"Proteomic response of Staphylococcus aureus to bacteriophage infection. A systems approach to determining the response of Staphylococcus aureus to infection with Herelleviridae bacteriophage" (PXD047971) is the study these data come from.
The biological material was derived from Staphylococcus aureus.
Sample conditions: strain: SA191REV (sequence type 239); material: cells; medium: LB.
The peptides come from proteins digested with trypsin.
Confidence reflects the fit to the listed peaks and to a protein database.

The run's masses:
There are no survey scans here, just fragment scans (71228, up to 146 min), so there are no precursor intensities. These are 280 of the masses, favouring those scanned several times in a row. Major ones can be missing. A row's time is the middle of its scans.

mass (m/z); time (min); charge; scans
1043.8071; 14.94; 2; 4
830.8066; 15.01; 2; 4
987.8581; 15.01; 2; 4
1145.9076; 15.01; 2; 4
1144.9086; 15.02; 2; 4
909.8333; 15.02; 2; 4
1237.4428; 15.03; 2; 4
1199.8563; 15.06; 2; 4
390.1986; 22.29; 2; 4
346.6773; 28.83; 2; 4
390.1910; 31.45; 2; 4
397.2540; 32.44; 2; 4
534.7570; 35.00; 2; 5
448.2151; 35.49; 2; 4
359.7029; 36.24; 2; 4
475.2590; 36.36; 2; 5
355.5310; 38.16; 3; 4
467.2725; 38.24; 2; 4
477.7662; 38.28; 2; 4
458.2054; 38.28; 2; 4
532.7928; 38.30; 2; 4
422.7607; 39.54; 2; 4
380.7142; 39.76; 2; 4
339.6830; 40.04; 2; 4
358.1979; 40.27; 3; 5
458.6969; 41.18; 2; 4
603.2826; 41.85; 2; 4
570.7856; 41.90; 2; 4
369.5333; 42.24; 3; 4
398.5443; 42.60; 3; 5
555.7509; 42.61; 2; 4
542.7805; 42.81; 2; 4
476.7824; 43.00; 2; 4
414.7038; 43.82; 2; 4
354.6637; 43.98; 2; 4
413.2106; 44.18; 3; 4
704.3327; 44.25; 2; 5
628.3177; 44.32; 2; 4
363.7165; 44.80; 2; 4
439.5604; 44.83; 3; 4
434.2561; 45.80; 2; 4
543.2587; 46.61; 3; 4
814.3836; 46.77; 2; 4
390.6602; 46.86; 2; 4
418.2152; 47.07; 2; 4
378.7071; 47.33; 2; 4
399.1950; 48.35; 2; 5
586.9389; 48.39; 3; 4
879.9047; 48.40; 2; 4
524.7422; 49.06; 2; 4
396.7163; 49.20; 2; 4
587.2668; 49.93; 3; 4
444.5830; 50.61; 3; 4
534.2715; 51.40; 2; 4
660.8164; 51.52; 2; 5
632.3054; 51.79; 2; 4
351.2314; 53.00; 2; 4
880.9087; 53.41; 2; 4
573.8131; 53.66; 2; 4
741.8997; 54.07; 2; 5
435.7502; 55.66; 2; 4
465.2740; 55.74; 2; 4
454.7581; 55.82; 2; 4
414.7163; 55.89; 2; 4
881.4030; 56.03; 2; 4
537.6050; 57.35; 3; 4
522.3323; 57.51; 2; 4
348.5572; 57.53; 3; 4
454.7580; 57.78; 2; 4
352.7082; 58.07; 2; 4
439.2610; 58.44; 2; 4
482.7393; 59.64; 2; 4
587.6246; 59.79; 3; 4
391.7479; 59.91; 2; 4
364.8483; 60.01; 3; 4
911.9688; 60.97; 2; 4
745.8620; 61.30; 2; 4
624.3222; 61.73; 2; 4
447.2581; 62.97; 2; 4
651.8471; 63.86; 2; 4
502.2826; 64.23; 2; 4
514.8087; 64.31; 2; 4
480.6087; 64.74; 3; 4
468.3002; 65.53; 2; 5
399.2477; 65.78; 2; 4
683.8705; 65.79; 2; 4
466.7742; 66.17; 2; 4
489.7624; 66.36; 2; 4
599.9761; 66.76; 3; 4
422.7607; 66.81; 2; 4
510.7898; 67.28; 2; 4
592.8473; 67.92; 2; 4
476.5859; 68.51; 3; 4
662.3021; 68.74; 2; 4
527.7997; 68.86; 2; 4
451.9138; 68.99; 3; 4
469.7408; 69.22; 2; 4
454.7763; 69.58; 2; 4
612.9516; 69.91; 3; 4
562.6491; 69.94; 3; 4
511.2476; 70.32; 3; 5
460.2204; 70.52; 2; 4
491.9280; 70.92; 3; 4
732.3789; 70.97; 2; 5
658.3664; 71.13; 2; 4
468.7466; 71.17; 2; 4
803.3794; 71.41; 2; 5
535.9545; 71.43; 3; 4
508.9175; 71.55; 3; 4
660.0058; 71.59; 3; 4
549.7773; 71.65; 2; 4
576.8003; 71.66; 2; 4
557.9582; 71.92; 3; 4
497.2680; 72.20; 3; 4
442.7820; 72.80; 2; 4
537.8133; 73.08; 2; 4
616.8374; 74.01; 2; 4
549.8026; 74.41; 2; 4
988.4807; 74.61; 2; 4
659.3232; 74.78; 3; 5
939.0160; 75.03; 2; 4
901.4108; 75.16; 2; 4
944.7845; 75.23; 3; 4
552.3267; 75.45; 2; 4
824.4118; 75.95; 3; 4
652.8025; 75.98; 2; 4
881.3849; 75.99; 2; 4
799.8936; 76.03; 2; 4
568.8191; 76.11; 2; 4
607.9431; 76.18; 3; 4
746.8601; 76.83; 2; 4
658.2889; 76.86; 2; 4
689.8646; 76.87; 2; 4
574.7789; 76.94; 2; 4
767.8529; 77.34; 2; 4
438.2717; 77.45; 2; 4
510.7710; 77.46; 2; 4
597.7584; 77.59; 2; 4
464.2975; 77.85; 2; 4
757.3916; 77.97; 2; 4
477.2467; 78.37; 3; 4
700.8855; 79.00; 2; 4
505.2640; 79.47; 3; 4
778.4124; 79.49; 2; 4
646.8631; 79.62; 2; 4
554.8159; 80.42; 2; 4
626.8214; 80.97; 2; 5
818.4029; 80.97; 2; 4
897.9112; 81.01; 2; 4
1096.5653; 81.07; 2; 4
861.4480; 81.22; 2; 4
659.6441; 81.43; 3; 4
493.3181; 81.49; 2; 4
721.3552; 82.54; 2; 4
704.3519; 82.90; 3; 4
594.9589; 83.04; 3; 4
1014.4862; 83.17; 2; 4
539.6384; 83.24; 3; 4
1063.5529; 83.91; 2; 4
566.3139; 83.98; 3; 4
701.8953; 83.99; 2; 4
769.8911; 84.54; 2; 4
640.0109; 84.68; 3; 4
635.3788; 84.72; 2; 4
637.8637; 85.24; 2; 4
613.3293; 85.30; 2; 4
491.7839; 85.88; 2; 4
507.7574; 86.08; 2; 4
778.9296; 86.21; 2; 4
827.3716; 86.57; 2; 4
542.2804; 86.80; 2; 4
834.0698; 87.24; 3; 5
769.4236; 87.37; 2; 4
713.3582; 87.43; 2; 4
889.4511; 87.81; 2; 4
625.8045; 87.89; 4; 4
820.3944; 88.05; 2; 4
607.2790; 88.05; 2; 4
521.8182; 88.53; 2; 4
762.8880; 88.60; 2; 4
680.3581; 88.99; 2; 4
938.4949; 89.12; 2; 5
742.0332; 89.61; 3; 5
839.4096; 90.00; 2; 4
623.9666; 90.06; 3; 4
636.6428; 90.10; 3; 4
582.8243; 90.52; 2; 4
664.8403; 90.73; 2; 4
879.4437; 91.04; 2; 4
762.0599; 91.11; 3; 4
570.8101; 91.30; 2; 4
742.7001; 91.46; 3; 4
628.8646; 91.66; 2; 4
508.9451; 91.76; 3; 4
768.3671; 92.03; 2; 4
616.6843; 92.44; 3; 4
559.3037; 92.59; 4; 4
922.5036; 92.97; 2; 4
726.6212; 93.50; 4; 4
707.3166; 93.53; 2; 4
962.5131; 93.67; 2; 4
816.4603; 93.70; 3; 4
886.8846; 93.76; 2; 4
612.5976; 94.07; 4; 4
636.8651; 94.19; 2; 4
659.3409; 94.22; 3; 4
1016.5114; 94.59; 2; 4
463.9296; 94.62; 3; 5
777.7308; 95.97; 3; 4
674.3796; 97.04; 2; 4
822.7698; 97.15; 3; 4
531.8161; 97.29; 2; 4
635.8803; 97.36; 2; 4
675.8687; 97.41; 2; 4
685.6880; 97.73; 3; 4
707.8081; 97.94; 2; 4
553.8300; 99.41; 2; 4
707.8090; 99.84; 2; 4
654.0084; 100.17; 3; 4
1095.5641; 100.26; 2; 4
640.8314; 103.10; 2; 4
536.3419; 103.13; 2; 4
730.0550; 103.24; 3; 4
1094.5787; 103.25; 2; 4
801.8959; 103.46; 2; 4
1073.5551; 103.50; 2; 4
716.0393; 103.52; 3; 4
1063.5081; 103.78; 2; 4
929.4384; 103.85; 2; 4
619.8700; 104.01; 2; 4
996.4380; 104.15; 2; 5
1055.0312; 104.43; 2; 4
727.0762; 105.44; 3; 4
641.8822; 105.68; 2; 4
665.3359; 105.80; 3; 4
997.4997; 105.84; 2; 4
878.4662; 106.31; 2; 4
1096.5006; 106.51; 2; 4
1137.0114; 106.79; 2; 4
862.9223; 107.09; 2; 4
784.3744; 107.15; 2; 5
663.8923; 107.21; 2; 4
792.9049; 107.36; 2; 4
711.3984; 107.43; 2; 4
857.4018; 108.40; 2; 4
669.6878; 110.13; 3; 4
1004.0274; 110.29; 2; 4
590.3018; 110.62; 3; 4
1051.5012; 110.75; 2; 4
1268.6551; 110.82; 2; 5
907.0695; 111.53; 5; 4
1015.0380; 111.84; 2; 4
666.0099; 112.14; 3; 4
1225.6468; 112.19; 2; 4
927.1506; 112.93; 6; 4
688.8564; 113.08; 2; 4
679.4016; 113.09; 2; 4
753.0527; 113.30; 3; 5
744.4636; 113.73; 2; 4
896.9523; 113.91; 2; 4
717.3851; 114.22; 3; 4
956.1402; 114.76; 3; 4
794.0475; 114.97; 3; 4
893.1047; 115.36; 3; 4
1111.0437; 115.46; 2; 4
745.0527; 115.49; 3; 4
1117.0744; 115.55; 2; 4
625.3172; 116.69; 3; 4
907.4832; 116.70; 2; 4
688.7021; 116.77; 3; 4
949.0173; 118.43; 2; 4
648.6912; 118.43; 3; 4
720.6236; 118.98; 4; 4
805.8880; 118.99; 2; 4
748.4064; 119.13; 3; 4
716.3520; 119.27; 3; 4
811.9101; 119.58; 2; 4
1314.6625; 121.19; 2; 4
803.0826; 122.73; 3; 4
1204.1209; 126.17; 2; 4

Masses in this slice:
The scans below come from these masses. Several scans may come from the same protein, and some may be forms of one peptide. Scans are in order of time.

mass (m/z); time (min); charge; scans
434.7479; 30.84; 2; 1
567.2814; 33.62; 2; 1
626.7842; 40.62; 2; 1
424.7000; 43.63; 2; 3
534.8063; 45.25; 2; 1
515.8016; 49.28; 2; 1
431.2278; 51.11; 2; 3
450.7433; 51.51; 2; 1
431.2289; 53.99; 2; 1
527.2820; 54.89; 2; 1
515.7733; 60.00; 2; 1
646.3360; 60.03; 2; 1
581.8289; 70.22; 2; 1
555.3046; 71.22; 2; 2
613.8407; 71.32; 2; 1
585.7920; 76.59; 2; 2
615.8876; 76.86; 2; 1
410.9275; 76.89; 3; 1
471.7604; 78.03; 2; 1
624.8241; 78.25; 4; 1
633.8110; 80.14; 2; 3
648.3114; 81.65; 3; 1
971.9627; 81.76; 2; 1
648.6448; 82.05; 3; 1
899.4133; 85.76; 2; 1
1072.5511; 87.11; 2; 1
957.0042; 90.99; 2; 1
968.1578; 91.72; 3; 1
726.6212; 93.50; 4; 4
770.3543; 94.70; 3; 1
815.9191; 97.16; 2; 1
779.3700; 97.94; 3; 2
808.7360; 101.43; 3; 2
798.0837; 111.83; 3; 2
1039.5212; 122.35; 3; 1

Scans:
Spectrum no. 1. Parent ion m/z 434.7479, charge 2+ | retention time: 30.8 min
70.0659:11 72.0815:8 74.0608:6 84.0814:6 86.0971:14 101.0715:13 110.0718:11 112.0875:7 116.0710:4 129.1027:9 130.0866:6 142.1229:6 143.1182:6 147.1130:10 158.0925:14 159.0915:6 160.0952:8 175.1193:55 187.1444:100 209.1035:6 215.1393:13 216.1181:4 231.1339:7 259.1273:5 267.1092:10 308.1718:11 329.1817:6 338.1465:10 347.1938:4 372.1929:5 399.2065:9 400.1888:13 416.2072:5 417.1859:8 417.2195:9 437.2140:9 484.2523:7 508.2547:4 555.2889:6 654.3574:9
Annotation:
147.11	y1 +K
347.19	y3 +EA
484.25	y4 +H
555.29	y5 +A
654.36	y6 +V
215.14	b2 +TI
129.10	y1-H2O
130.09	y1-NH3
329.18	y3-H2O
74.06	a1
187.14	a2
209.10	internal AH
267.11	internal HE
308.17	internal VAH
338.15	internal AHE
437.21	internal VAHE
72.08	imm. V
84.08	imm. K-NH3
86.10	imm. L/I
110.07	imm. H
Call: TIVAHEAK
Est. probability: 0.99
Close rivals: none close

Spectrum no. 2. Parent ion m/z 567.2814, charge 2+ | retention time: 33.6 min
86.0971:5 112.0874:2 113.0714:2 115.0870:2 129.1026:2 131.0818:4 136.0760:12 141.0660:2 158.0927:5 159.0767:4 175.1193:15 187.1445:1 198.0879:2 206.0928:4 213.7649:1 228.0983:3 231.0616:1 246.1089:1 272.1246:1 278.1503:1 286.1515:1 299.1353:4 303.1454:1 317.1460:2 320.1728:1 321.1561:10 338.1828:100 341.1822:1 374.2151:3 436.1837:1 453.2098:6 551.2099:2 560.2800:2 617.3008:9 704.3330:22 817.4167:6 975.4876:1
Annotation:
175.12	y1 +R
374.22	y3 +AQ
560.28	y5 +GE
617.30	y6 +G
704.33	y7 +S
817.42	y8 +L
975.49	y10 +GT
159.08	b2 +AS
317.15	b4 +GT
158.09	y1-NH3
286.15	y2-NH3
141.07	b2-H2O
198.09	b3-H2O
299.14	b4-H2O
131.08	a2
228.10	internal SGT-H2O
246.11	internal SGT
86.10	imm. L/I
112.09	imm. R-NH3
Call: ASGTLSGGEAQR
Est. probability: 0.99
Close rivals: none close

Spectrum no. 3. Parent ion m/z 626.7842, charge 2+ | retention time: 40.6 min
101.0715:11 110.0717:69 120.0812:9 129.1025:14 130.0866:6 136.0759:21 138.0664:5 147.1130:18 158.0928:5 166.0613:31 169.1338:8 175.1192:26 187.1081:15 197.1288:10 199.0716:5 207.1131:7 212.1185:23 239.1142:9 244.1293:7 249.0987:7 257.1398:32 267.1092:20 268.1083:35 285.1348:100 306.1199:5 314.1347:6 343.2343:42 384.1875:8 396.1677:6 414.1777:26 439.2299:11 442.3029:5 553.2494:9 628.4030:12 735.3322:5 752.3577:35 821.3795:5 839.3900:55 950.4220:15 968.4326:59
Annotation:
175.12	y1 +R
439.23	y3 +YT
752.36	y6 +PSE
839.39	y7 +S
968.43	y8 +E
553.25	y9++ +H
285.13	b2 +FH
414.18	b3 +E
158.09	y1-NH3
735.33	y6-NH3
821.38	y7-H2O
950.42	y8-H2O
396.17	b3-H2O
257.14	a2
239.11	internal HE-CO
249.10	internal HE-H2O
267.11	internal HE
314.13	internal ESP
110.07	imm. H
120.08	imm. F
136.08	imm. Y
Call: FHESPSEYTR
Est. probability: 0.99
Close rivals: none close

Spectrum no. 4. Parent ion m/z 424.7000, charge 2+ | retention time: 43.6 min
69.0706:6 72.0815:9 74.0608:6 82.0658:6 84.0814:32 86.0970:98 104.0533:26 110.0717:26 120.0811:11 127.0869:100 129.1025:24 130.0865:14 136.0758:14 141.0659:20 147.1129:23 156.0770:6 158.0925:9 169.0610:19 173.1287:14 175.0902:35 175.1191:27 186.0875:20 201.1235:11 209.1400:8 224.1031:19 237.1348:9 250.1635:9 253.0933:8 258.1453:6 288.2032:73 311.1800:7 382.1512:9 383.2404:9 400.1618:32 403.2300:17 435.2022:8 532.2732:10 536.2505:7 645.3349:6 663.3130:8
Annotation:
175.12	y1 +R
288.20	y2 +L
403.23	y3 +D
532.27	y4 +E
663.31	y5 +M
186.09	b2 +AN
169.06	b2-NH3
158.09	a2
86.10	imm. L/I
104.05	imm. M
Call: ANMEDLR
Est. probability: 0.99
Close rivals: none close

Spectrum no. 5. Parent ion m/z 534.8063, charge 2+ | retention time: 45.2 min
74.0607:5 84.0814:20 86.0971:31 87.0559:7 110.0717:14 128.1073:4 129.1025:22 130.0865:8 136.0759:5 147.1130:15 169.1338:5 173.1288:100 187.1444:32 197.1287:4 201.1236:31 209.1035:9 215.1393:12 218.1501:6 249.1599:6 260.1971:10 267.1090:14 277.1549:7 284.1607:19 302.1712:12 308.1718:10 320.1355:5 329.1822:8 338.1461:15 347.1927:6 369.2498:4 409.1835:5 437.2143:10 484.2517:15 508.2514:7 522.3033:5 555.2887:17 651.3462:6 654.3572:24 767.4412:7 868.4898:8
Relative to scan 1, the neutral mass is about 200.12 Da heavier. Shared peaks include scan 1's y1, y3, y4, y5 and y6.
Annotation:
147.11	y1 +K
218.15	y2 +A
347.19	y3 +E
484.25	y4 +H
555.29	y5 +A
654.36	y6 +V
767.44	y7 +I
868.49	y8 +T
201.12	b2 +SL
302.17	b3 +T
129.10	y1-H2O
130.09	y1-NH3
329.18	y3-H2O
284.16	b3-H2O
173.13	a2
187.14	internal LT-CO
197.13	internal LT-H2O
209.10	internal AH
215.14	internal LT
267.11	internal HE
308.17	internal VAH
320.14	internal AHE-H2O
338.15	internal AHE
409.18	internal AHEA
437.21	internal VAHE
74.06	imm. T
84.08	imm. K-NH3
86.10	imm. L/I
110.07	imm. H
Call: SLTIVAHEAK
Est. probability: 0.99
Close rivals: none close

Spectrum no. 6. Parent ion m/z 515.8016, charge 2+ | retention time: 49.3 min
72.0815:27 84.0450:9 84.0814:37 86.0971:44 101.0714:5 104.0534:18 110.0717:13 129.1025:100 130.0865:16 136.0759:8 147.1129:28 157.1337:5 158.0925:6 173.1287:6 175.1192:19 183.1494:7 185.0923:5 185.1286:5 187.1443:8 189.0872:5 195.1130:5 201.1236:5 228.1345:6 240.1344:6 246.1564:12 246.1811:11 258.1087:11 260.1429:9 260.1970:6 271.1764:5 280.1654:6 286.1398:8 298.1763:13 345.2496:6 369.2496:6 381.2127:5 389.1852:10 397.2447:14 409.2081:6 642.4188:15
Annotation:
147.11	y1 +K
246.18	y2 +V
345.25	y3 +V
642.42	y6 +PSI
260.14	b2 +MK
389.19	b3 +E
129.10	y1-H2O
130.09	y1-NH3
280.17	internal PSI-H2O
298.18	internal PSI
397.24	internal PSIV
72.08	imm. V
84.05	imm. E-H2O
84.08	imm. K-NH3
86.10	imm. L/I
104.05	imm. M
Call: MKEPSIVVK
Est. probability: 0.99
Close rivals: none close

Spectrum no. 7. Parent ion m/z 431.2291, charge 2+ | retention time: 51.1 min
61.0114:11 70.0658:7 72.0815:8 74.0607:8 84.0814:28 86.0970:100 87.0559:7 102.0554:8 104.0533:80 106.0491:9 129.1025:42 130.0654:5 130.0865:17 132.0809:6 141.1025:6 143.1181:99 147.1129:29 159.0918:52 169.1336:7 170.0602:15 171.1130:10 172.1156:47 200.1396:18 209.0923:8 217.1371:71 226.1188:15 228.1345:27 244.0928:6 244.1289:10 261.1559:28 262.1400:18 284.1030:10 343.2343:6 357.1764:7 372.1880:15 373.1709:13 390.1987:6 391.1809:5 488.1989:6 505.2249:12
Annotation:
147.11	y1 +K
261.16	y2 +N
390.20	y3 +E
129.10	y1-H2O
130.09	y1-NH3
244.13	y2-NH3
372.19	y3-H2O
373.17	y3-NH3
217.14	a2
200.14	internal LN-CO
228.13	internal LN
244.09	internal EN
357.18	internal NLE
84.08	imm. K-NH3
86.10	imm. L/I
87.06	imm. N
102.06	imm. E
104.05	imm. M
Call: MLNLENK
Est. probability: 0.60
Close rivals: MINLENK (prob. 0.35)
The sequence fits with Ile and with Leu.

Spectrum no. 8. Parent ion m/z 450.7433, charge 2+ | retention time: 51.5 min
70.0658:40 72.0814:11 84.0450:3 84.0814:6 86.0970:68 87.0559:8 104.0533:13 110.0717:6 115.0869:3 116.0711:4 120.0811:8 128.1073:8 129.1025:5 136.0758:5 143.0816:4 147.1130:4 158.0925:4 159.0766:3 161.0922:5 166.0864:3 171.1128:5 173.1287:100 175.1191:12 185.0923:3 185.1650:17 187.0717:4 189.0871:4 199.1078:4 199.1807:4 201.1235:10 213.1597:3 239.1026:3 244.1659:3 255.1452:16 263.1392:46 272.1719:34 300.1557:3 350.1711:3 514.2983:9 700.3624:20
Annotation:
175.12	y1 +R
272.17	y2 +P
514.30	y4 +LE
700.36	y6 +GE
201.12	b2 +SI
158.09	y1-NH3
255.15	y2-NH3
173.13	a2
159.08	internal GE-CO
171.11	internal IG
187.07	internal GE
300.16	internal IGE
70.07	imm. P
84.05	imm. E-H2O
86.10	imm. L/I
Call: SIGELEPR
Est. probability: 0.95
Close rivals: none close

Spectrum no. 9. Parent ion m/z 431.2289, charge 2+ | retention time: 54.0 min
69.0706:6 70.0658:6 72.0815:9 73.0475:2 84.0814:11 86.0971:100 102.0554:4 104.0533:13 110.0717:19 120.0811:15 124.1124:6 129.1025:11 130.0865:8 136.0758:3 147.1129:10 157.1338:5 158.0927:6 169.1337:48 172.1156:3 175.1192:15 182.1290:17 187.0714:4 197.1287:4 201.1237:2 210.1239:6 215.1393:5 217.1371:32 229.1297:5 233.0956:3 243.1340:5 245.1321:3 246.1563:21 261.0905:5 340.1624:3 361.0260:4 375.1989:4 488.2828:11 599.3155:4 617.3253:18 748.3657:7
Annotation:
175.12	y1 +R
246.16	y2 +A
375.20	y3 +E
488.28	y4 +L
617.33	y5 +E
748.37	y6 +M
245.13	b2 +IM
158.09	y1-NH3
229.13	y2-NH3
599.32	y5-H2O
217.14	a2
215.14	internal EL-CO
233.10	internal ME-CO
243.13	internal EL
261.09	internal ME
86.10	imm. L/I
102.06	imm. E
104.05	imm. M
Call: IMELEAR
Est. probability: 0.99
Close rivals: none close

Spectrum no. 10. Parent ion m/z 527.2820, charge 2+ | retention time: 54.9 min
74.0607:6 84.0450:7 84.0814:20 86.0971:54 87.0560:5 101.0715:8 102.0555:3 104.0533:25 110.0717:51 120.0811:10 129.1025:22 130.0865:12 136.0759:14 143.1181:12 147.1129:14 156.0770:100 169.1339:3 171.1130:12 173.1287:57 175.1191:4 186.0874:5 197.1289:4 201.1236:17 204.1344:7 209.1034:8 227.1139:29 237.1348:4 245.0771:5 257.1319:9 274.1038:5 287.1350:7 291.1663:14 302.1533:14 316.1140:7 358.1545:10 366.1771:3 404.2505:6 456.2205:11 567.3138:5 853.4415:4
Annotation:
147.11	y1 +K
204.13	y2 +G
291.17	y3 +S
404.25	y4 +L
567.31	y5 +Y
853.44	y8 +TGQ
201.12	b2 +SL
129.10	y1-H2O
130.09	y1-NH3
173.13	a2
287.14	internal TGQ
74.06	imm. T
84.05	imm. Q-NH3
84.08	imm. K-NH3
86.10	imm. L/I
101.07	imm. Q
136.08	imm. Y
Call: SLTGQYLSGK
Est. probability: 0.99
Close rivals: none close

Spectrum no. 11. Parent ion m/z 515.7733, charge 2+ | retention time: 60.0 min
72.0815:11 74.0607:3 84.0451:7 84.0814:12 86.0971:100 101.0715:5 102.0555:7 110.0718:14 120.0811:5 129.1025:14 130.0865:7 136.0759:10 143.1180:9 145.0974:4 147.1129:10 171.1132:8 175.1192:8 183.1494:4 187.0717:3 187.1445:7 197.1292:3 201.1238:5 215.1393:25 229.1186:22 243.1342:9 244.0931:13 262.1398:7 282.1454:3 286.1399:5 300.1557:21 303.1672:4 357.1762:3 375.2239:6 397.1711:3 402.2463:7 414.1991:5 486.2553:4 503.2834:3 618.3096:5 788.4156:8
Annotation:
147.11	y1 +K
262.14	y2 +D
375.22	y3 +L
503.28	y4 +Q
618.31	y5 +D
788.42	y7 +GI
243.13	b2 +IE
300.16	b3 +G
129.10	y1-H2O
130.09	y1-NH3
486.26	y4-NH3
282.15	b3-H2O
215.14	a2
143.12	internal GI-CO
171.11	internal GI
187.07	internal EG
201.12	internal ID-CO
229.12	internal ID
244.09	internal DQ
286.14	internal GID
357.18	internal IDQ
414.20	internal GIDQ
84.05	imm. E-H2O
84.08	imm. K-NH3
86.10	imm. L/I
101.07	imm. Q
102.06	imm. E
Call: IEGIDQLDK
Est. probability: 0.99
Close rivals: none close

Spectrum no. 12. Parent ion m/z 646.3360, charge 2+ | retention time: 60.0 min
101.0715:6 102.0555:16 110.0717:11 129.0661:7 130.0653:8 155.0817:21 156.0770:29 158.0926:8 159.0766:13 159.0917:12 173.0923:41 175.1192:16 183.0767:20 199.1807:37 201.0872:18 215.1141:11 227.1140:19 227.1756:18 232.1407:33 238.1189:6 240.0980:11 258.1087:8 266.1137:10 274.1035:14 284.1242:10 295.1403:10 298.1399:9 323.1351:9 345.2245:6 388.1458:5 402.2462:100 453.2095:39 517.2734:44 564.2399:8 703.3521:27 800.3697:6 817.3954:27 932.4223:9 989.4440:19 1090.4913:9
Annotation:
156.08	y1 +H
227.11	y2 +A
453.21	y4 +PE
227.18	b2 +LL
564.24	y5-NH3
199.18	a2
298.14	internal PEA
101.07	imm. Q
102.06	imm. E
110.07	imm. H
Call: LLEQLNQPEAH
Est. probability: 0.75
Close rivals: another sequence or form (prob. 0.25)

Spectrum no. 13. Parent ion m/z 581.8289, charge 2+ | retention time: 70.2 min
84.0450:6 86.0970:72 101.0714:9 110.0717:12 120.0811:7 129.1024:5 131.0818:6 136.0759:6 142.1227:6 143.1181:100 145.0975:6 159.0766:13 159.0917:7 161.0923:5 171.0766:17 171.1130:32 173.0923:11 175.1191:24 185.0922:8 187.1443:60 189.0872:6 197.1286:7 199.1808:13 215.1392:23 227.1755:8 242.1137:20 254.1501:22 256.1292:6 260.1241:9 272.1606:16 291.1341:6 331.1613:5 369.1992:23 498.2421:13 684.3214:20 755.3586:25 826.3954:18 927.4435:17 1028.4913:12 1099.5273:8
Annotation:
227.18	b2 +LI
129.10	y1-H2O
331.16	y4-NH3
199.18	a2
86.10	imm. L/I
Call: LIVMTGLSGSGK
Est. probability: 0.60
Close rivals: another sequence or form (prob. 0.40)
Likely interfering peptide: GITITSAATTAAWEGHR, 3+, precursor 581.63. Ions: b2 171.11, y1 175.12, b3 272.16, y3 369.20, y4 498.24, y5 684.32, y6 755.36, y7 826.40, y8 927.44, y9 1028.49, y10 1099.53

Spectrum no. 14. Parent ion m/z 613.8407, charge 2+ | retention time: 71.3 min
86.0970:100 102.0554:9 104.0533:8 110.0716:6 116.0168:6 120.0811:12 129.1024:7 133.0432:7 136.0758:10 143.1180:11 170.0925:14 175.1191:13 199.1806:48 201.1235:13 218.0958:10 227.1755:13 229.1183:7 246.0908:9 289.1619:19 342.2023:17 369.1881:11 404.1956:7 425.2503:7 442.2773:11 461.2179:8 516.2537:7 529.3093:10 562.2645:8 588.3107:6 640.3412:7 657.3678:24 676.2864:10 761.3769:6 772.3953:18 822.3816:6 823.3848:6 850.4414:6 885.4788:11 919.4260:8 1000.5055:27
Annotation:
175.12	y1 +R
442.28	y4 +PIG
529.31	y5 +S
657.37	y6 +Q
772.40	y7 +D
885.48	y8 +I
1000.51	y9 +D
227.18	b2 +II
342.20	b3 +D
425.25	y4-NH3
640.34	y6-NH3
199.18	a2
201.12	internal ID-CO
229.12	internal ID
86.10	imm. L/I
Call: IIDIDQSPIGR
Est. probability: 0.99
Close rivals: none close

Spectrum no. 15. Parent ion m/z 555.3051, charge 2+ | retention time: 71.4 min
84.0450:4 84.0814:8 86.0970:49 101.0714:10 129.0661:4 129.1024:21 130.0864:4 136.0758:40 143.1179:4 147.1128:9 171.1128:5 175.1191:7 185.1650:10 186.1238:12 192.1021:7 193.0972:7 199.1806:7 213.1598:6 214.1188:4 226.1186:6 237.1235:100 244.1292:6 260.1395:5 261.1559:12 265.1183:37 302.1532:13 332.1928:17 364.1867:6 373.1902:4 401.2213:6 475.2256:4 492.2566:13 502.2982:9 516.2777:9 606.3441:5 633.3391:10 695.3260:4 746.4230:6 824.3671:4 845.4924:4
Annotation:
147.11	y1 +K
261.16	y2 +N
332.19	y3 +A
502.30	y5 +GI
633.34	y6 +M
746.42	y7 +I
845.49	y8 +V
265.12	b2 +TY
364.19	b3 +V
129.10	y1-H2O
130.09	y1-NH3
244.13	y2-NH3
237.12	a2
143.12	internal GI-CO
171.11	internal GI
185.17	internal VI-CO
213.16	internal VI
302.15	internal IMG
373.19	internal MGIA
401.22	internal VIMG
84.08	imm. K-NH3
86.10	imm. L/I
136.08	imm. Y
Call: TYVIMGIANK
Est. probability: 0.99
Close rivals: none close

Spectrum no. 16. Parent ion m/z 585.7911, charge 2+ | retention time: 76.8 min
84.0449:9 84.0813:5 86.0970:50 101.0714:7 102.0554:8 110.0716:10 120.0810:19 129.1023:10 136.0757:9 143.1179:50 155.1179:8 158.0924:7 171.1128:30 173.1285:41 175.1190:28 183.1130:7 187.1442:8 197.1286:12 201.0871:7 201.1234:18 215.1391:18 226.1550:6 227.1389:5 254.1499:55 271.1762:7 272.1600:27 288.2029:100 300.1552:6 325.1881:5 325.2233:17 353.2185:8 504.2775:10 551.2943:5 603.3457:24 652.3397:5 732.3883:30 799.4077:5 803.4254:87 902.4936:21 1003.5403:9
Annotation:
175.12	y1 +R
551.29	y4 +FTQ
652.34	y5 +T
799.41	y6 +F
158.09	y1-NH3
102.06	a1
215.14	a2
84.04	imm. E-H2O
86.10	imm. L/I
101.07	imm. Q
120.08	imm. F
Call: EIEFTFTQR
Est. probability: 0.98
Close rivals: none close

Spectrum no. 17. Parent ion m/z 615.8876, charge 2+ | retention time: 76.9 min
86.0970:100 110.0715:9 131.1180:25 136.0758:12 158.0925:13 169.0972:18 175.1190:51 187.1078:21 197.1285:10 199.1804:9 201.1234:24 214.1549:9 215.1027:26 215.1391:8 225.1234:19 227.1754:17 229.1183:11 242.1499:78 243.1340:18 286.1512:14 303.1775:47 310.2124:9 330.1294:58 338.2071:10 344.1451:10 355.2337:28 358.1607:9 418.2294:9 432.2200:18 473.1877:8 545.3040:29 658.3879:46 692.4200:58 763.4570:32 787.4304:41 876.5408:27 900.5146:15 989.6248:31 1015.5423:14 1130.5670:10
Annotation:
175.12	y1 +R
692.42	y6
763.46	y7 +A
876.54	y8 +L
989.62	y9 +L
242.15	b2 +IQ
355.23	b3 +L
158.09	y1-NH3
225.12	b2-NH3
338.21	b3-NH3
214.15	a2
169.10	internal AP
197.13	internal PV
199.18	internal LL-CO
227.18	internal LL
310.21	internal PVI
86.10	imm. L/I
110.07	imm. H
Call: IQLLAPVIAHR
Est. probability: 0.99
Close rivals: none close
Likely interfering peptide: VDDLELLEQR, 2+, precursor 615.32. Ions: b2 215.10, y2 303.18, b3 330.13, y3 432.22, y4 545.30, y5 658.39, y6 787.43, y7 900.51, y8 1015.54, y9 1130.57

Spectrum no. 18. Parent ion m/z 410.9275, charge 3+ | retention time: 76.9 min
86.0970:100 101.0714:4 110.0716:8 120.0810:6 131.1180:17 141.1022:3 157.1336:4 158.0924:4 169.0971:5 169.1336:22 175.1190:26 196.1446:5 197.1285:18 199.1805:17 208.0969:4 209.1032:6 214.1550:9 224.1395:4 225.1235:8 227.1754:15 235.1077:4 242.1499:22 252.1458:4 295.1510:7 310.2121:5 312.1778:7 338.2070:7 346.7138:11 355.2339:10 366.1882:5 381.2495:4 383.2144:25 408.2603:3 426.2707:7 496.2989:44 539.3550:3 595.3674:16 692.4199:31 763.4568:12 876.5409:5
Same neutral mass as scan 17, in a different charge state and at about the same time. The peaks in common include that scan's b2, b3, y1, y6, y7 and y8.
Annotation:
175.12	y1 +R
312.18	y2 +H
383.21	y3 +A
496.30	y4 +I
595.37	y5 +V
692.42	y6 +P
346.71	y6++
763.46	y7 +A
876.54	y8 +L
242.15	b2 +IQ
355.23	b3 +L
539.36	b5 +LA
158.09	y1-NH3
295.15	y2-NH3
366.19	y3-NH3
224.14	b2-H2O
225.12	b2-NH3
338.21	b3-NH3
214.16	a2
141.10	internal AP-CO
169.10	internal AP
169.13	internal PV-CO
197.13	internal PV
199.18	internal LL-CO
209.10	internal AH
227.18	internal LL
310.21	internal PVI
381.25	internal LAPV
426.27	internal QLLA
86.10	imm. L/I
101.07	imm. Q
110.07	imm. H
Call: IQLLAPVIAHR
Est. probability: 0.99
Close rivals: none close

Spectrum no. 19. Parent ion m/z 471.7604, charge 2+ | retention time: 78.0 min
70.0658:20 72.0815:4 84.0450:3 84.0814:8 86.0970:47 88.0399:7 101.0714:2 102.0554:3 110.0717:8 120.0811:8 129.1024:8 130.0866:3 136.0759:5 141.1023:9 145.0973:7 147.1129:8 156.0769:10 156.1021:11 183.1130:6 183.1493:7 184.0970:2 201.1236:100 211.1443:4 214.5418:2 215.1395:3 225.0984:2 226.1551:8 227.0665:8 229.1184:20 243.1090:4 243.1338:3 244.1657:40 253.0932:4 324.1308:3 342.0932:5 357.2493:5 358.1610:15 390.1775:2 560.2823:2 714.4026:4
Annotation:
147.11	y1 +K
244.17	y2 +P
357.25	y3 +L
714.40	y6 +DIE
229.12	b2 +DI
129.10	y1-H2O
130.09	y1-NH3
226.16	y2-H2O
88.04	a1
201.12	a2
183.15	internal LP-CO
211.14	internal LP
215.14	internal IE-CO
243.13	internal IE
358.16	internal DIE
70.07	imm. P
84.05	imm. E-H2O
84.08	imm. K-NH3
86.10	imm. L/I
102.06	imm. E
Call: DIDIELPK
Est. probability: 0.99
Close rivals: none close

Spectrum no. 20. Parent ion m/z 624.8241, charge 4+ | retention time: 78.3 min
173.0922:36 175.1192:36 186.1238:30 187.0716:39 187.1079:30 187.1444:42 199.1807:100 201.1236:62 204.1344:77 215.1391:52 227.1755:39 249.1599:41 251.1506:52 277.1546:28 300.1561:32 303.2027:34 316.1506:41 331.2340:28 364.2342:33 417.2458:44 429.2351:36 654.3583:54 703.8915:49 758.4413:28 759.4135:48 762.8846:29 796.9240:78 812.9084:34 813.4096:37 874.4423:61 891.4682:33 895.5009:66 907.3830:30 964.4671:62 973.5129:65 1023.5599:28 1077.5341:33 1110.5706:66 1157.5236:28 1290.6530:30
Annotation:
331.23	y3 +AIK
759.41	y7
874.44	y8 +D
1110.57	y10 +HV
812.91	y15++
227.18	b2 +LL
429.24	b4 +SD
973.51	b10
199.18	a2
316.15	internal LSD
813.41	y15++ isotope
Call: LLSDLSSGVTGENIHVDSGFHAIK
Est. probability: 0.90
Close rivals: none close

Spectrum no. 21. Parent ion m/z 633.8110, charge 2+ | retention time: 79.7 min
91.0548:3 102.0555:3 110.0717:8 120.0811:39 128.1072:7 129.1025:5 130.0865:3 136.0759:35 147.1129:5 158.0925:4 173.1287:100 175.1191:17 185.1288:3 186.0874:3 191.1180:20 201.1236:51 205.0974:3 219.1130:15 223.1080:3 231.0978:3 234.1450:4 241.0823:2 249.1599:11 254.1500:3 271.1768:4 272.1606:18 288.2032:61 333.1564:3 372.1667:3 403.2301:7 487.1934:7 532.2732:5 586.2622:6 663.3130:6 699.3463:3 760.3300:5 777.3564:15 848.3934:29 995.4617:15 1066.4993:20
Against scan 4, this peptide measures about 418.22 Da heavier. Recurring here: that scan's y1, y2, y3, y4 and y5.
Annotation:
175.12	y1 +R
288.20	y2 +L
403.23	y3 +D
532.27	y4 +E
663.31	y5 +M
777.36	y6 +N
848.39	y7 +A
995.46	y8 +F
1066.50	y9 +A
201.12	b2 +SI
272.16	b3 +A
158.09	y1-NH3
271.18	y2-NH3
760.33	y6-NH3
254.15	b3-H2O
173.13	a2
185.13	internal IA
186.09	internal AN
191.12	internal AF-CO
219.11	internal AF
333.16	internal FAN
102.06	imm. E
120.08	imm. F
Call: SIAFANMEDLR
Est. probability: 0.99
Close rivals: none close

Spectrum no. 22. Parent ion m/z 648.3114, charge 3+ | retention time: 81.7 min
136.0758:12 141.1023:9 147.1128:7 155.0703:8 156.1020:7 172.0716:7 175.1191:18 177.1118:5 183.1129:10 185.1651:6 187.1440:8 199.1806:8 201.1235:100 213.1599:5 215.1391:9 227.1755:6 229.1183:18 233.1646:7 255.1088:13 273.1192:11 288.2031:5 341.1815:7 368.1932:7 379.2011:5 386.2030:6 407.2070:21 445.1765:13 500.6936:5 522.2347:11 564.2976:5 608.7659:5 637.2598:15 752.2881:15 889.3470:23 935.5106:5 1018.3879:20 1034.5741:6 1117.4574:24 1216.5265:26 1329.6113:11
Annotation:
175.12	y1 +R
407.21	y3 +TM
522.23	y4 +D
637.26	y5 +D
752.29	y6 +D
889.35	y7 +H
445.18	y7++
1018.39	y8 +E
1117.46	y9 +V
1216.53	y10 +V
608.77	y10++
1329.61	y11 +I
229.12	b2 +DL
500.69	y8-H2O++
201.12	a2
172.07	internal GN
185.17	internal IV-CO
187.14	internal TL-CO
199.18	internal LI-CO
213.16	internal IV
215.14	internal TL
227.18	internal LI
255.11	internal GNT-H2O
273.12	internal GNT
386.20	internal LGNT
Call: DLGNTLIVVEHDDDTMR
Est. probability: 0.99
Close rivals: none close

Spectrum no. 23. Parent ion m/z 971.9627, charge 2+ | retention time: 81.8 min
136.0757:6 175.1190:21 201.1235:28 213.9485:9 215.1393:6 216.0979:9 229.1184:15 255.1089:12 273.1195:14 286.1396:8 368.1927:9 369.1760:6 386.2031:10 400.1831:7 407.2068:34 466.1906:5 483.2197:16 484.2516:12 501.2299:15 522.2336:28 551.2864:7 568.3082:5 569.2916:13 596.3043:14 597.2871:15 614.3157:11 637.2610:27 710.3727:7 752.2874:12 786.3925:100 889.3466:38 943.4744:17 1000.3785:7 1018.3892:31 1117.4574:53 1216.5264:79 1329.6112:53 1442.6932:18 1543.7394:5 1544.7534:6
The same neutral mass as scan 22, at another charge and at about the same time. The peaks in common include scan 22's y4, y5, y6, y7, y8, y9, y10 and y11.
Annotation:
175.12	y1 +R
407.21	y3 +TM
522.23	y4 +D
637.26	y5 +D
752.29	y6 +D
889.35	y7 +H
1018.39	y8 +E
1117.46	y9 +V
1216.53	y10 +V
1329.61	y11 +I
1442.69	y12 +L
1543.74	y13 +T
229.12	b2 +DL
286.14	b3 +G
400.18	b4 +N
501.23	b5 +T
614.32	b6 +L
1000.38	y8-H2O
483.22	b5-H2O
596.30	b6-H2O
597.29	b6-NH3
710.37	b7-NH3
201.12	a2
215.14	internal TL
216.10	internal NT
255.11	internal GNT-H2O
273.12	internal GNT
386.20	internal LGNT
1544.75	y13 isotope
Call: DLGNTLIVVEHDDDTMR
Est. probability: 0.99
Close rivals: none close

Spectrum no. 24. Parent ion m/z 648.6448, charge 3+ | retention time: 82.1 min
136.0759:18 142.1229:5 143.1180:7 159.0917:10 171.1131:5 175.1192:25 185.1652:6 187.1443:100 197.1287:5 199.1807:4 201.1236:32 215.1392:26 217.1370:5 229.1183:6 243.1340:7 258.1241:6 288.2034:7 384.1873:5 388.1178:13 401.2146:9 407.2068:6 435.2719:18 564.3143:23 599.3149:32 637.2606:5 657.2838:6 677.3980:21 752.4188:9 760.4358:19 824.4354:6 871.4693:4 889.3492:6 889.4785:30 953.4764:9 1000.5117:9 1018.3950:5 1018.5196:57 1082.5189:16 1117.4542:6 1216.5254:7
Annotation:
175.12	y1 +R
407.21	y3 +TM
637.26	y5 +DD
889.35	y7 +HD
1018.40	y8 +E
1117.45	y9 +V
1216.53	y10 +V
229.12	b2 +DL
201.12	a2
Call: DLGNTLIVVEHDDDTMR via the M+1 peak
Est. probability: 0.98
Close rivals: none close

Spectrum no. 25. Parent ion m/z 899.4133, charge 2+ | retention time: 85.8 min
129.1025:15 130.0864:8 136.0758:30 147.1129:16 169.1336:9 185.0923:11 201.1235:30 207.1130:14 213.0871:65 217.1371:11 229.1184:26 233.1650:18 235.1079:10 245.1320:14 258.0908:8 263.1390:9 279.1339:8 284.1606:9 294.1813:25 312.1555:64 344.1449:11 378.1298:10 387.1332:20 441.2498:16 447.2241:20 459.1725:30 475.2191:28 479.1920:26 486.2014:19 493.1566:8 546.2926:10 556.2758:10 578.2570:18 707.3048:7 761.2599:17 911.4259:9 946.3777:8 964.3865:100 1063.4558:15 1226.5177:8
Annotation:
147.11	y1 +K
479.19	y4 +C(cam)DG
578.26	y5 +V
707.30	y6 +E
964.39	y8 +PC(cam)
1063.46	y9 +V
1226.52	y10 +Y
129.10	y1-H2O
130.09	y1-NH3
946.38	y8-H2O
233.17	a2
312.16	internal PDV
387.13	internal PC(cam)E
475.22	internal PDVY
486.20	internal VPC(cam)E
761.26	internal PC(cam)EVC(cam)D
136.08	imm. Y
Call: FLPDVYVPC(cam)EVC(cam)DGK
Est. probability: 0.99
Close rivals: none close

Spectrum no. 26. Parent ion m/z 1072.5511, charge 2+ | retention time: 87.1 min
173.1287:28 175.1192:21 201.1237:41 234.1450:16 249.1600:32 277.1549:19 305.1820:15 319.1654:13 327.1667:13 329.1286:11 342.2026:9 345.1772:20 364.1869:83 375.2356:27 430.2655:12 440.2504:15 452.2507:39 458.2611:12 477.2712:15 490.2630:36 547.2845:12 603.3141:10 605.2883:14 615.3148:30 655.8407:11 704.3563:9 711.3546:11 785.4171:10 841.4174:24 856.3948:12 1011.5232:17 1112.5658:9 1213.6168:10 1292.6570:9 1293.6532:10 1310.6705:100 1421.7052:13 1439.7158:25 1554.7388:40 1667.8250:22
Annotation:
175.12	y1 +R
375.24	y3 +IS
490.26	y4 +D
605.29	y5 +D
704.36	y6 +V
841.42	y7 +H
1011.52	y9 +GL
1112.57	y10 +T
1213.62	y11 +T
1310.67	y12 +P
655.84	y12++
1439.72	y13 +E
1554.74	y14 +D
1667.83	y15 +L
201.12	b2 +SI
364.19	b3 +Y
477.27	b4 +I
1292.66	y12-H2O
1293.65	y12-NH3
1421.71	y13-H2O
711.35	y13-H2O++
173.13	a2
249.16	internal IY-CO
277.15	internal IY
342.20	internal ILD
Call: SIYILDEPTTGLHVDDISR
Est. probability: 0.99
Close rivals: none close

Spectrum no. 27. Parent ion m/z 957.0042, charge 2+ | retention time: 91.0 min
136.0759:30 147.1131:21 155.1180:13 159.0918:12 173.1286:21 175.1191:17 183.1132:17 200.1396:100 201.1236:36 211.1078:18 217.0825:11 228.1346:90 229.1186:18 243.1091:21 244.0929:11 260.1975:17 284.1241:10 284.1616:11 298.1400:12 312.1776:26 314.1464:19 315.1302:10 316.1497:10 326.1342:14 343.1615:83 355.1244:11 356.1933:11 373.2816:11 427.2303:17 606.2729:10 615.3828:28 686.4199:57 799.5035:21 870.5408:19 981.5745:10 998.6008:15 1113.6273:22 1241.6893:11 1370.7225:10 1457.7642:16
Annotation:
147.11	y1 +K
260.20	y2 +L
373.28	y3 +I
615.38	y5 +NQ
686.42	y6 +A
799.50	y7 +I
870.54	y8 +A
998.60	y9 +Q
1113.63	y10 +D
1241.69	y11 +Q
1370.72	y12 +E
1457.76	y13 +S
228.13	b2 +NI
343.16	b3 +D
981.57	y9-NH3
211.11	b2-NH3
326.13	b3-NH3
200.14	a2
173.13	internal LS-CO
183.11	internal LS-H2O
201.12	internal LS
217.08	internal SE
229.12	internal ID
243.11	internal NQ
244.09	internal QD
298.14	internal DLS-H2O
314.15	internal ANQ
315.13	internal DQA
316.15	internal DLS
356.19	internal NQI
427.23	internal IANQ
Call: NIDLSEQDQAIANQILK
Est. probability: 0.99
Close rivals: none close

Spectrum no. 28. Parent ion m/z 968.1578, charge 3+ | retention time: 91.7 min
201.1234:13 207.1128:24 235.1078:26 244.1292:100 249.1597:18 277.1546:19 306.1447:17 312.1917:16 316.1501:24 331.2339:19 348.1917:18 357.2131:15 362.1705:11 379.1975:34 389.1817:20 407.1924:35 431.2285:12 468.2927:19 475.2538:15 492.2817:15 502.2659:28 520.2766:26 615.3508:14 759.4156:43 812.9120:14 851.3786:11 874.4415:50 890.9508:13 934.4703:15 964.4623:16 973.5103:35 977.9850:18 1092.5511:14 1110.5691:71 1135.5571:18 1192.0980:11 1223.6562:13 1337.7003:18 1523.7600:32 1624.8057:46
Relative to scan 20, the neutral mass is about 406.18 Da heavier. The peaks in common include scan 20's y3, y7, y8, y10 and y15++.
Annotation:
331.23	y3 +AIK
468.29	y4 +H
759.42	y7 +SGF
874.44	y8 +D
973.51	y9 +V
1110.57	y10 +H
1223.66	y11 +I
1337.70	y12 +N
1523.76	y14 +GE
1624.81	y15 +T
812.91	y15++
890.95	y17++ +GV
934.47	y18++ +S
977.99	y19++ +S
1135.56	y22++ +SDL
1192.10	y23++ +L
244.13	b3 +TAA
407.19	b4 +Y
520.28	b5 +L
1092.55	y10-H2O
389.18	b4-H2O
502.27	b5-H2O
379.20	a4
492.28	a5
201.12	internal LS
207.11	internal AY-CO
235.11	internal AY
249.16	internal YL-CO
277.15	internal YL
306.14	internal AAY
316.15	internal LSD
348.19	internal AYL
Call: TAAYLLSDLSSGVTGENIHVDSGFHAIK
Est. probability: 0.99
Close rivals: none close

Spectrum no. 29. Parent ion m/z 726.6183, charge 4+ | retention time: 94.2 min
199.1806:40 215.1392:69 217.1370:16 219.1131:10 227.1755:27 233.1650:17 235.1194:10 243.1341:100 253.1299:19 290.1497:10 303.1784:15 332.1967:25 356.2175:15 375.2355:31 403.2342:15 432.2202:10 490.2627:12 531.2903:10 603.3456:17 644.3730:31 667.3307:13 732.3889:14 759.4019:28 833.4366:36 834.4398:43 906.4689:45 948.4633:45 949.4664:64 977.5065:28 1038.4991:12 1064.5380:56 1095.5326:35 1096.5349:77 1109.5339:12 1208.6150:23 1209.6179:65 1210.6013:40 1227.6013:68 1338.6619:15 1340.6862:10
Annotation: none made
Call: not identified

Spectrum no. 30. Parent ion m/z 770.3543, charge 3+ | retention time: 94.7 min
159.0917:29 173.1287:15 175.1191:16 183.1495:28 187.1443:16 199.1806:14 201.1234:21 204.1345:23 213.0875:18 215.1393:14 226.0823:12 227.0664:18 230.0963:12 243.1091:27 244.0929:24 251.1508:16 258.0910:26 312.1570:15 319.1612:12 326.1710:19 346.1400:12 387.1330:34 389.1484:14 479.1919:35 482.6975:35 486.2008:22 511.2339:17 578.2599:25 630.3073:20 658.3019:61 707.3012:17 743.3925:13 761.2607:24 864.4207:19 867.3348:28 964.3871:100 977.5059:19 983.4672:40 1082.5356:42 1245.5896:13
Annotation:
204.13	y2 +GK
319.16	y3 +D
479.19	y4 +C(cam)
578.26	y5 +V
707.30	y6 +E
867.33	y7 +C(cam)
964.39	y8 +P
482.70	y8++
511.23	b4
658.30	b5 +F
983.47	b8 +LPD
1082.54	b9 +V
1245.59	b10 +Y
215.14	a2
630.31	a5
213.09	internal PD
230.10	internal PC(cam)-CO
258.09	internal PC(cam)
312.16	internal PDV
326.17	internal LPD
387.13	internal PC(cam)E
389.15	internal C(cam)EV
486.20	internal VPC(cam)E
761.26	internal PC(cam)EVC(cam)D
Call: IEMHFLPDVYVPC(cam)EVC(cam)DGK via the M+1 peak
Est. probability: 0.99
Close rivals: none close

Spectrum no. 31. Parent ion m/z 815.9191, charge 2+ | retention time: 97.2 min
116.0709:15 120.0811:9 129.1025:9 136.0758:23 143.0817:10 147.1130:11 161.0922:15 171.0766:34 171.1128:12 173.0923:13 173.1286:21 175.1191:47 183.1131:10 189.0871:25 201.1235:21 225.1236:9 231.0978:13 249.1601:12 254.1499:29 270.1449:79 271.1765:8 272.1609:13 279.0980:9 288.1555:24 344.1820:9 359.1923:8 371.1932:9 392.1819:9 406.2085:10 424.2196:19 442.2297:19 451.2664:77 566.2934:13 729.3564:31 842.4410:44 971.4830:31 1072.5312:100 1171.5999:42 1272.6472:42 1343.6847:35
Annotation:
175.12	y1 +R
451.27	y3 +YI
566.29	y4 +D
729.36	y5 +Y
842.44	y6 +I
971.48	y7 +E
1072.53	y8 +T
1171.60	y9 +V
1272.65	y10 +T
1343.68	y11 +A
189.09	b2 +ST
288.16	b3 +V
359.19	b4 +A
271.18	y2-NH3
171.08	b2-H2O
270.14	b3-H2O
442.23	b5-H2O
161.09	a2
171.11	internal VA
173.09	internal AT
173.13	internal TV-CO
183.11	internal TV-H2O
201.12	internal TV
231.10	internal TE
254.15	internal TVA-H2O
272.16	internal TVA
279.10	internal YD
344.18	internal TEI
392.18	internal IYD
136.08	imm. Y
Call: STVATVTEIYDYIR
Est. probability: 0.99
Close rivals: none close

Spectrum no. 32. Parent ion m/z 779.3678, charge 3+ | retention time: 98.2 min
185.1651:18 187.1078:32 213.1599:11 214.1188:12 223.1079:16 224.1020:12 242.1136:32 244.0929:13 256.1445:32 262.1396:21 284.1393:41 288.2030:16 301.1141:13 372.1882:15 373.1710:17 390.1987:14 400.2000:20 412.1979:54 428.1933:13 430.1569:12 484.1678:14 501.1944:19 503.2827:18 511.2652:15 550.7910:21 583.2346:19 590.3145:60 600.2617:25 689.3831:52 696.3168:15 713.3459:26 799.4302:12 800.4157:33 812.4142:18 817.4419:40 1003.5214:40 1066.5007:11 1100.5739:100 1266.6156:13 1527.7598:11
Annotation:
288.20	y2 +LR
1066.50	y9
1266.62	y11 +SI
187.11	a2
Call: DVGNIDGVYHSIAFANMEDLR
Est. probability: 0.60
Close rivals: another sequence or form (prob. 0.40)

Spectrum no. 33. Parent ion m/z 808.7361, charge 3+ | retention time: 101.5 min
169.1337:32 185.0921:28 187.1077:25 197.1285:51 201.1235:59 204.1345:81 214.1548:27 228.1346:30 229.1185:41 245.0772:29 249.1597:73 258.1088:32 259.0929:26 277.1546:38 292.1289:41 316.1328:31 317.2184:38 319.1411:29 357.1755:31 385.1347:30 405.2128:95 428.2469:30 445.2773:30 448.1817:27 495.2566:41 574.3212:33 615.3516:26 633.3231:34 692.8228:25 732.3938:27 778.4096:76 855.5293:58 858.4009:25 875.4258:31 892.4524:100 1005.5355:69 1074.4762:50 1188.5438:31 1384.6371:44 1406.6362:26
Annotation:
204.13	y2 +GK
317.22	y3 +I
445.28	y4 +Q
574.32	y5 +E
778.41	y7 +GF
892.45	y8 +N
1005.54	y9 +I
277.15	b2 +LY
405.21	b3 +Q
633.32	b5 +ID
732.39	b6 +V
187.11	y2-NH3
428.25	y4-NH3
875.43	y8-NH3
249.16	a2
201.12	internal ID-CO
228.13	internal VQ
229.12	internal ID
245.08	internal DE
258.11	internal EQ
259.09	internal EE
292.13	internal YQ
319.14	internal NGF
357.18	internal QID
448.18	internal NGFE
Call: LYQIDVQSDEEVINGFEQIGK
Est. probability: 0.99
Close rivals: none close

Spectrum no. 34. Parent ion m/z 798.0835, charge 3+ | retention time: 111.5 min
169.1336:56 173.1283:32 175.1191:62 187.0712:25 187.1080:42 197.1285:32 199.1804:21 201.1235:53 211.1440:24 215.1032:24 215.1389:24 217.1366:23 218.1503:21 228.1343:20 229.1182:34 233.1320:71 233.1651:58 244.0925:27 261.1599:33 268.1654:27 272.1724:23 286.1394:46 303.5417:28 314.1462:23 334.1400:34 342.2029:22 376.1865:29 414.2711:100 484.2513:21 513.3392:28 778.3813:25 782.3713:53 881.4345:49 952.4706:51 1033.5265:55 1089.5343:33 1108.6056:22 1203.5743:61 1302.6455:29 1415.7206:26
Annotation:
218.15	y2 +AK
484.25	y4 +HE
187.07	b2 +EG
334.14	b3 +F
201.12	y2-NH3
Call: EGFLLAQDISSYSLTIVAHEAK
Est. probability: 0.60
Close rivals: another sequence or form (prob. 0.40)

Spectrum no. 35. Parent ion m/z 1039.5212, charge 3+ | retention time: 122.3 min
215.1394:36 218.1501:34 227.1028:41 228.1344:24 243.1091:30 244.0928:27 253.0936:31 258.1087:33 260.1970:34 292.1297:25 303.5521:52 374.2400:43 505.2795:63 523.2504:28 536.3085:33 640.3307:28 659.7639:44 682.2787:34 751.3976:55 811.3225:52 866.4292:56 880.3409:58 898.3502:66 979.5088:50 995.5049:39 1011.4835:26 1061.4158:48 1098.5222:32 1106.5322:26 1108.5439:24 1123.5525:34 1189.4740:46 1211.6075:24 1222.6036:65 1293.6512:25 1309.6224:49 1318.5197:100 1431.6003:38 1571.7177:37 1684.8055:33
Annotation:
218.15	y2 +AK
374.24	y4 +GV
505.28	y5 +M
995.50	y9
1123.55	y10 +Q
1222.60	y11 +V
1293.65	y12 +A
1106.53	y10-NH3
1108.54	y21-NH3++
866.43	b9-H2O
228.13	internal LGG
244.09	internal EGG
Call: LMPEGGSIVATTYLGGEFAVQNYNVMGVAK
Est. probability: 0.60
Close rivals: another sequence or form (prob. 0.40)

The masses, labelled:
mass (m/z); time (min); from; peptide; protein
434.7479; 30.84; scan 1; TIVAHEAK; fabI
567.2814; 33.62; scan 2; ASGTLSGGEAQR; uvrA
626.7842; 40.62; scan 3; FHESPSEYTR; uvrA
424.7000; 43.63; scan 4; ANMEDLR; fabI
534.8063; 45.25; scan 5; SLTIVAHEAK; fabI
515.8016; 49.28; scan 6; MKEPSIVVK; uvrA
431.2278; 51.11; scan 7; MLNLENK (I or L uncertain); fabI
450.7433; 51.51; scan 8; SIGELEPR; uvrA
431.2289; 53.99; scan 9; IMELEAR; uvrA
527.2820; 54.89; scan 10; SLTGQYLSGK; uvrA
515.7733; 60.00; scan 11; IEGIDQLDK; uvrA
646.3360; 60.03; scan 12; LLEQLNQPEAH (uncertain); fabI, if the peptide is right
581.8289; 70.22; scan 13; LIVMTGLSGSGK (uncertain); uvrA, if the peptide is right
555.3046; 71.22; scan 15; TYVIMGIANK; fabI
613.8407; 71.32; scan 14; IIDIDQSPIGR; uvrA
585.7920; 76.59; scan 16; EIEFTFTQR; uvrA
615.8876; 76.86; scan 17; IQLLAPVIAHR; uvrA
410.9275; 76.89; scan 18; IQLLAPVIAHR; uvrA
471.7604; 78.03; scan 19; DIDIELPK; uvrA
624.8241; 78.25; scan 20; LLSDLSSGVTGENIHVDSGFHAIK; fabI
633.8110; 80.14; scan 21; SIAFANMEDLR; fabI
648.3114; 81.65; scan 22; DLGNTLIVVEHDDDTMR; uvrA
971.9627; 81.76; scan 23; DLGNTLIVVEHDDDTMR; uvrA
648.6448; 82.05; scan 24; DLGNTLIVVEHDDDTMR via the M+1 peak; uvrA
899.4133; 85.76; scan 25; FLPDVYVPC(cam)EVC(cam)DGK; uvrA
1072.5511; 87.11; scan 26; SIYILDEPTTGLHVDDISR; a variant or close relative of uvrA
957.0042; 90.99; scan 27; NIDLSEQDQAIANQILK; uvrA
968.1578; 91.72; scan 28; TAAYLLSDLSSGVTGENIHVDSGFHAIK; fabI
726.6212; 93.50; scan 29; unknown; -
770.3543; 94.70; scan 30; IEMHFLPDVYVPC(cam)EVC(cam)DGK via the M+1 peak; uvrA
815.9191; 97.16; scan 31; STVATVTEIYDYIR; uvrA
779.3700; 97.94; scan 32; DVGNIDGVYHSIAFANMEDLR (uncertain); fabI, if the peptide is right
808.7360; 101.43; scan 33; LYQIDVQSDEEVINGFEQIGK; fabI
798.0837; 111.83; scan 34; EGFLLAQDISSYSLTIVAHEAK (uncertain); fabI, if the peptide is right
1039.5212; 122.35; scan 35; LMPEGGSIVATTYLGGEFAVQNYNVMGVAK (uncertain); fabI, if the peptide is right

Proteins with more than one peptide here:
- Scans 1, 4, 5, 7, 15, 20, 21, 28 and 33: 9 peptides of Enoyl-[acyl-carrier-protein] reductase [NADPH] (fabI, A0A0H3JRN0). These scans cover residues 1-17, 62-82, 93-103, 124-133 and 229-256 of its 256 residues. Scans 12, 32, 34 and 35 may belong here too.
- Scans 2, 3, 6, 8, 9, 10, 11, 14, 16, 17, 18, 19, 22, 23, 24, 25, 26, 27, 30 and 31: 17 peptides of UvrABC system protein A (uvrA, P63382) or of its close relatives. Scan 13 may belong here too.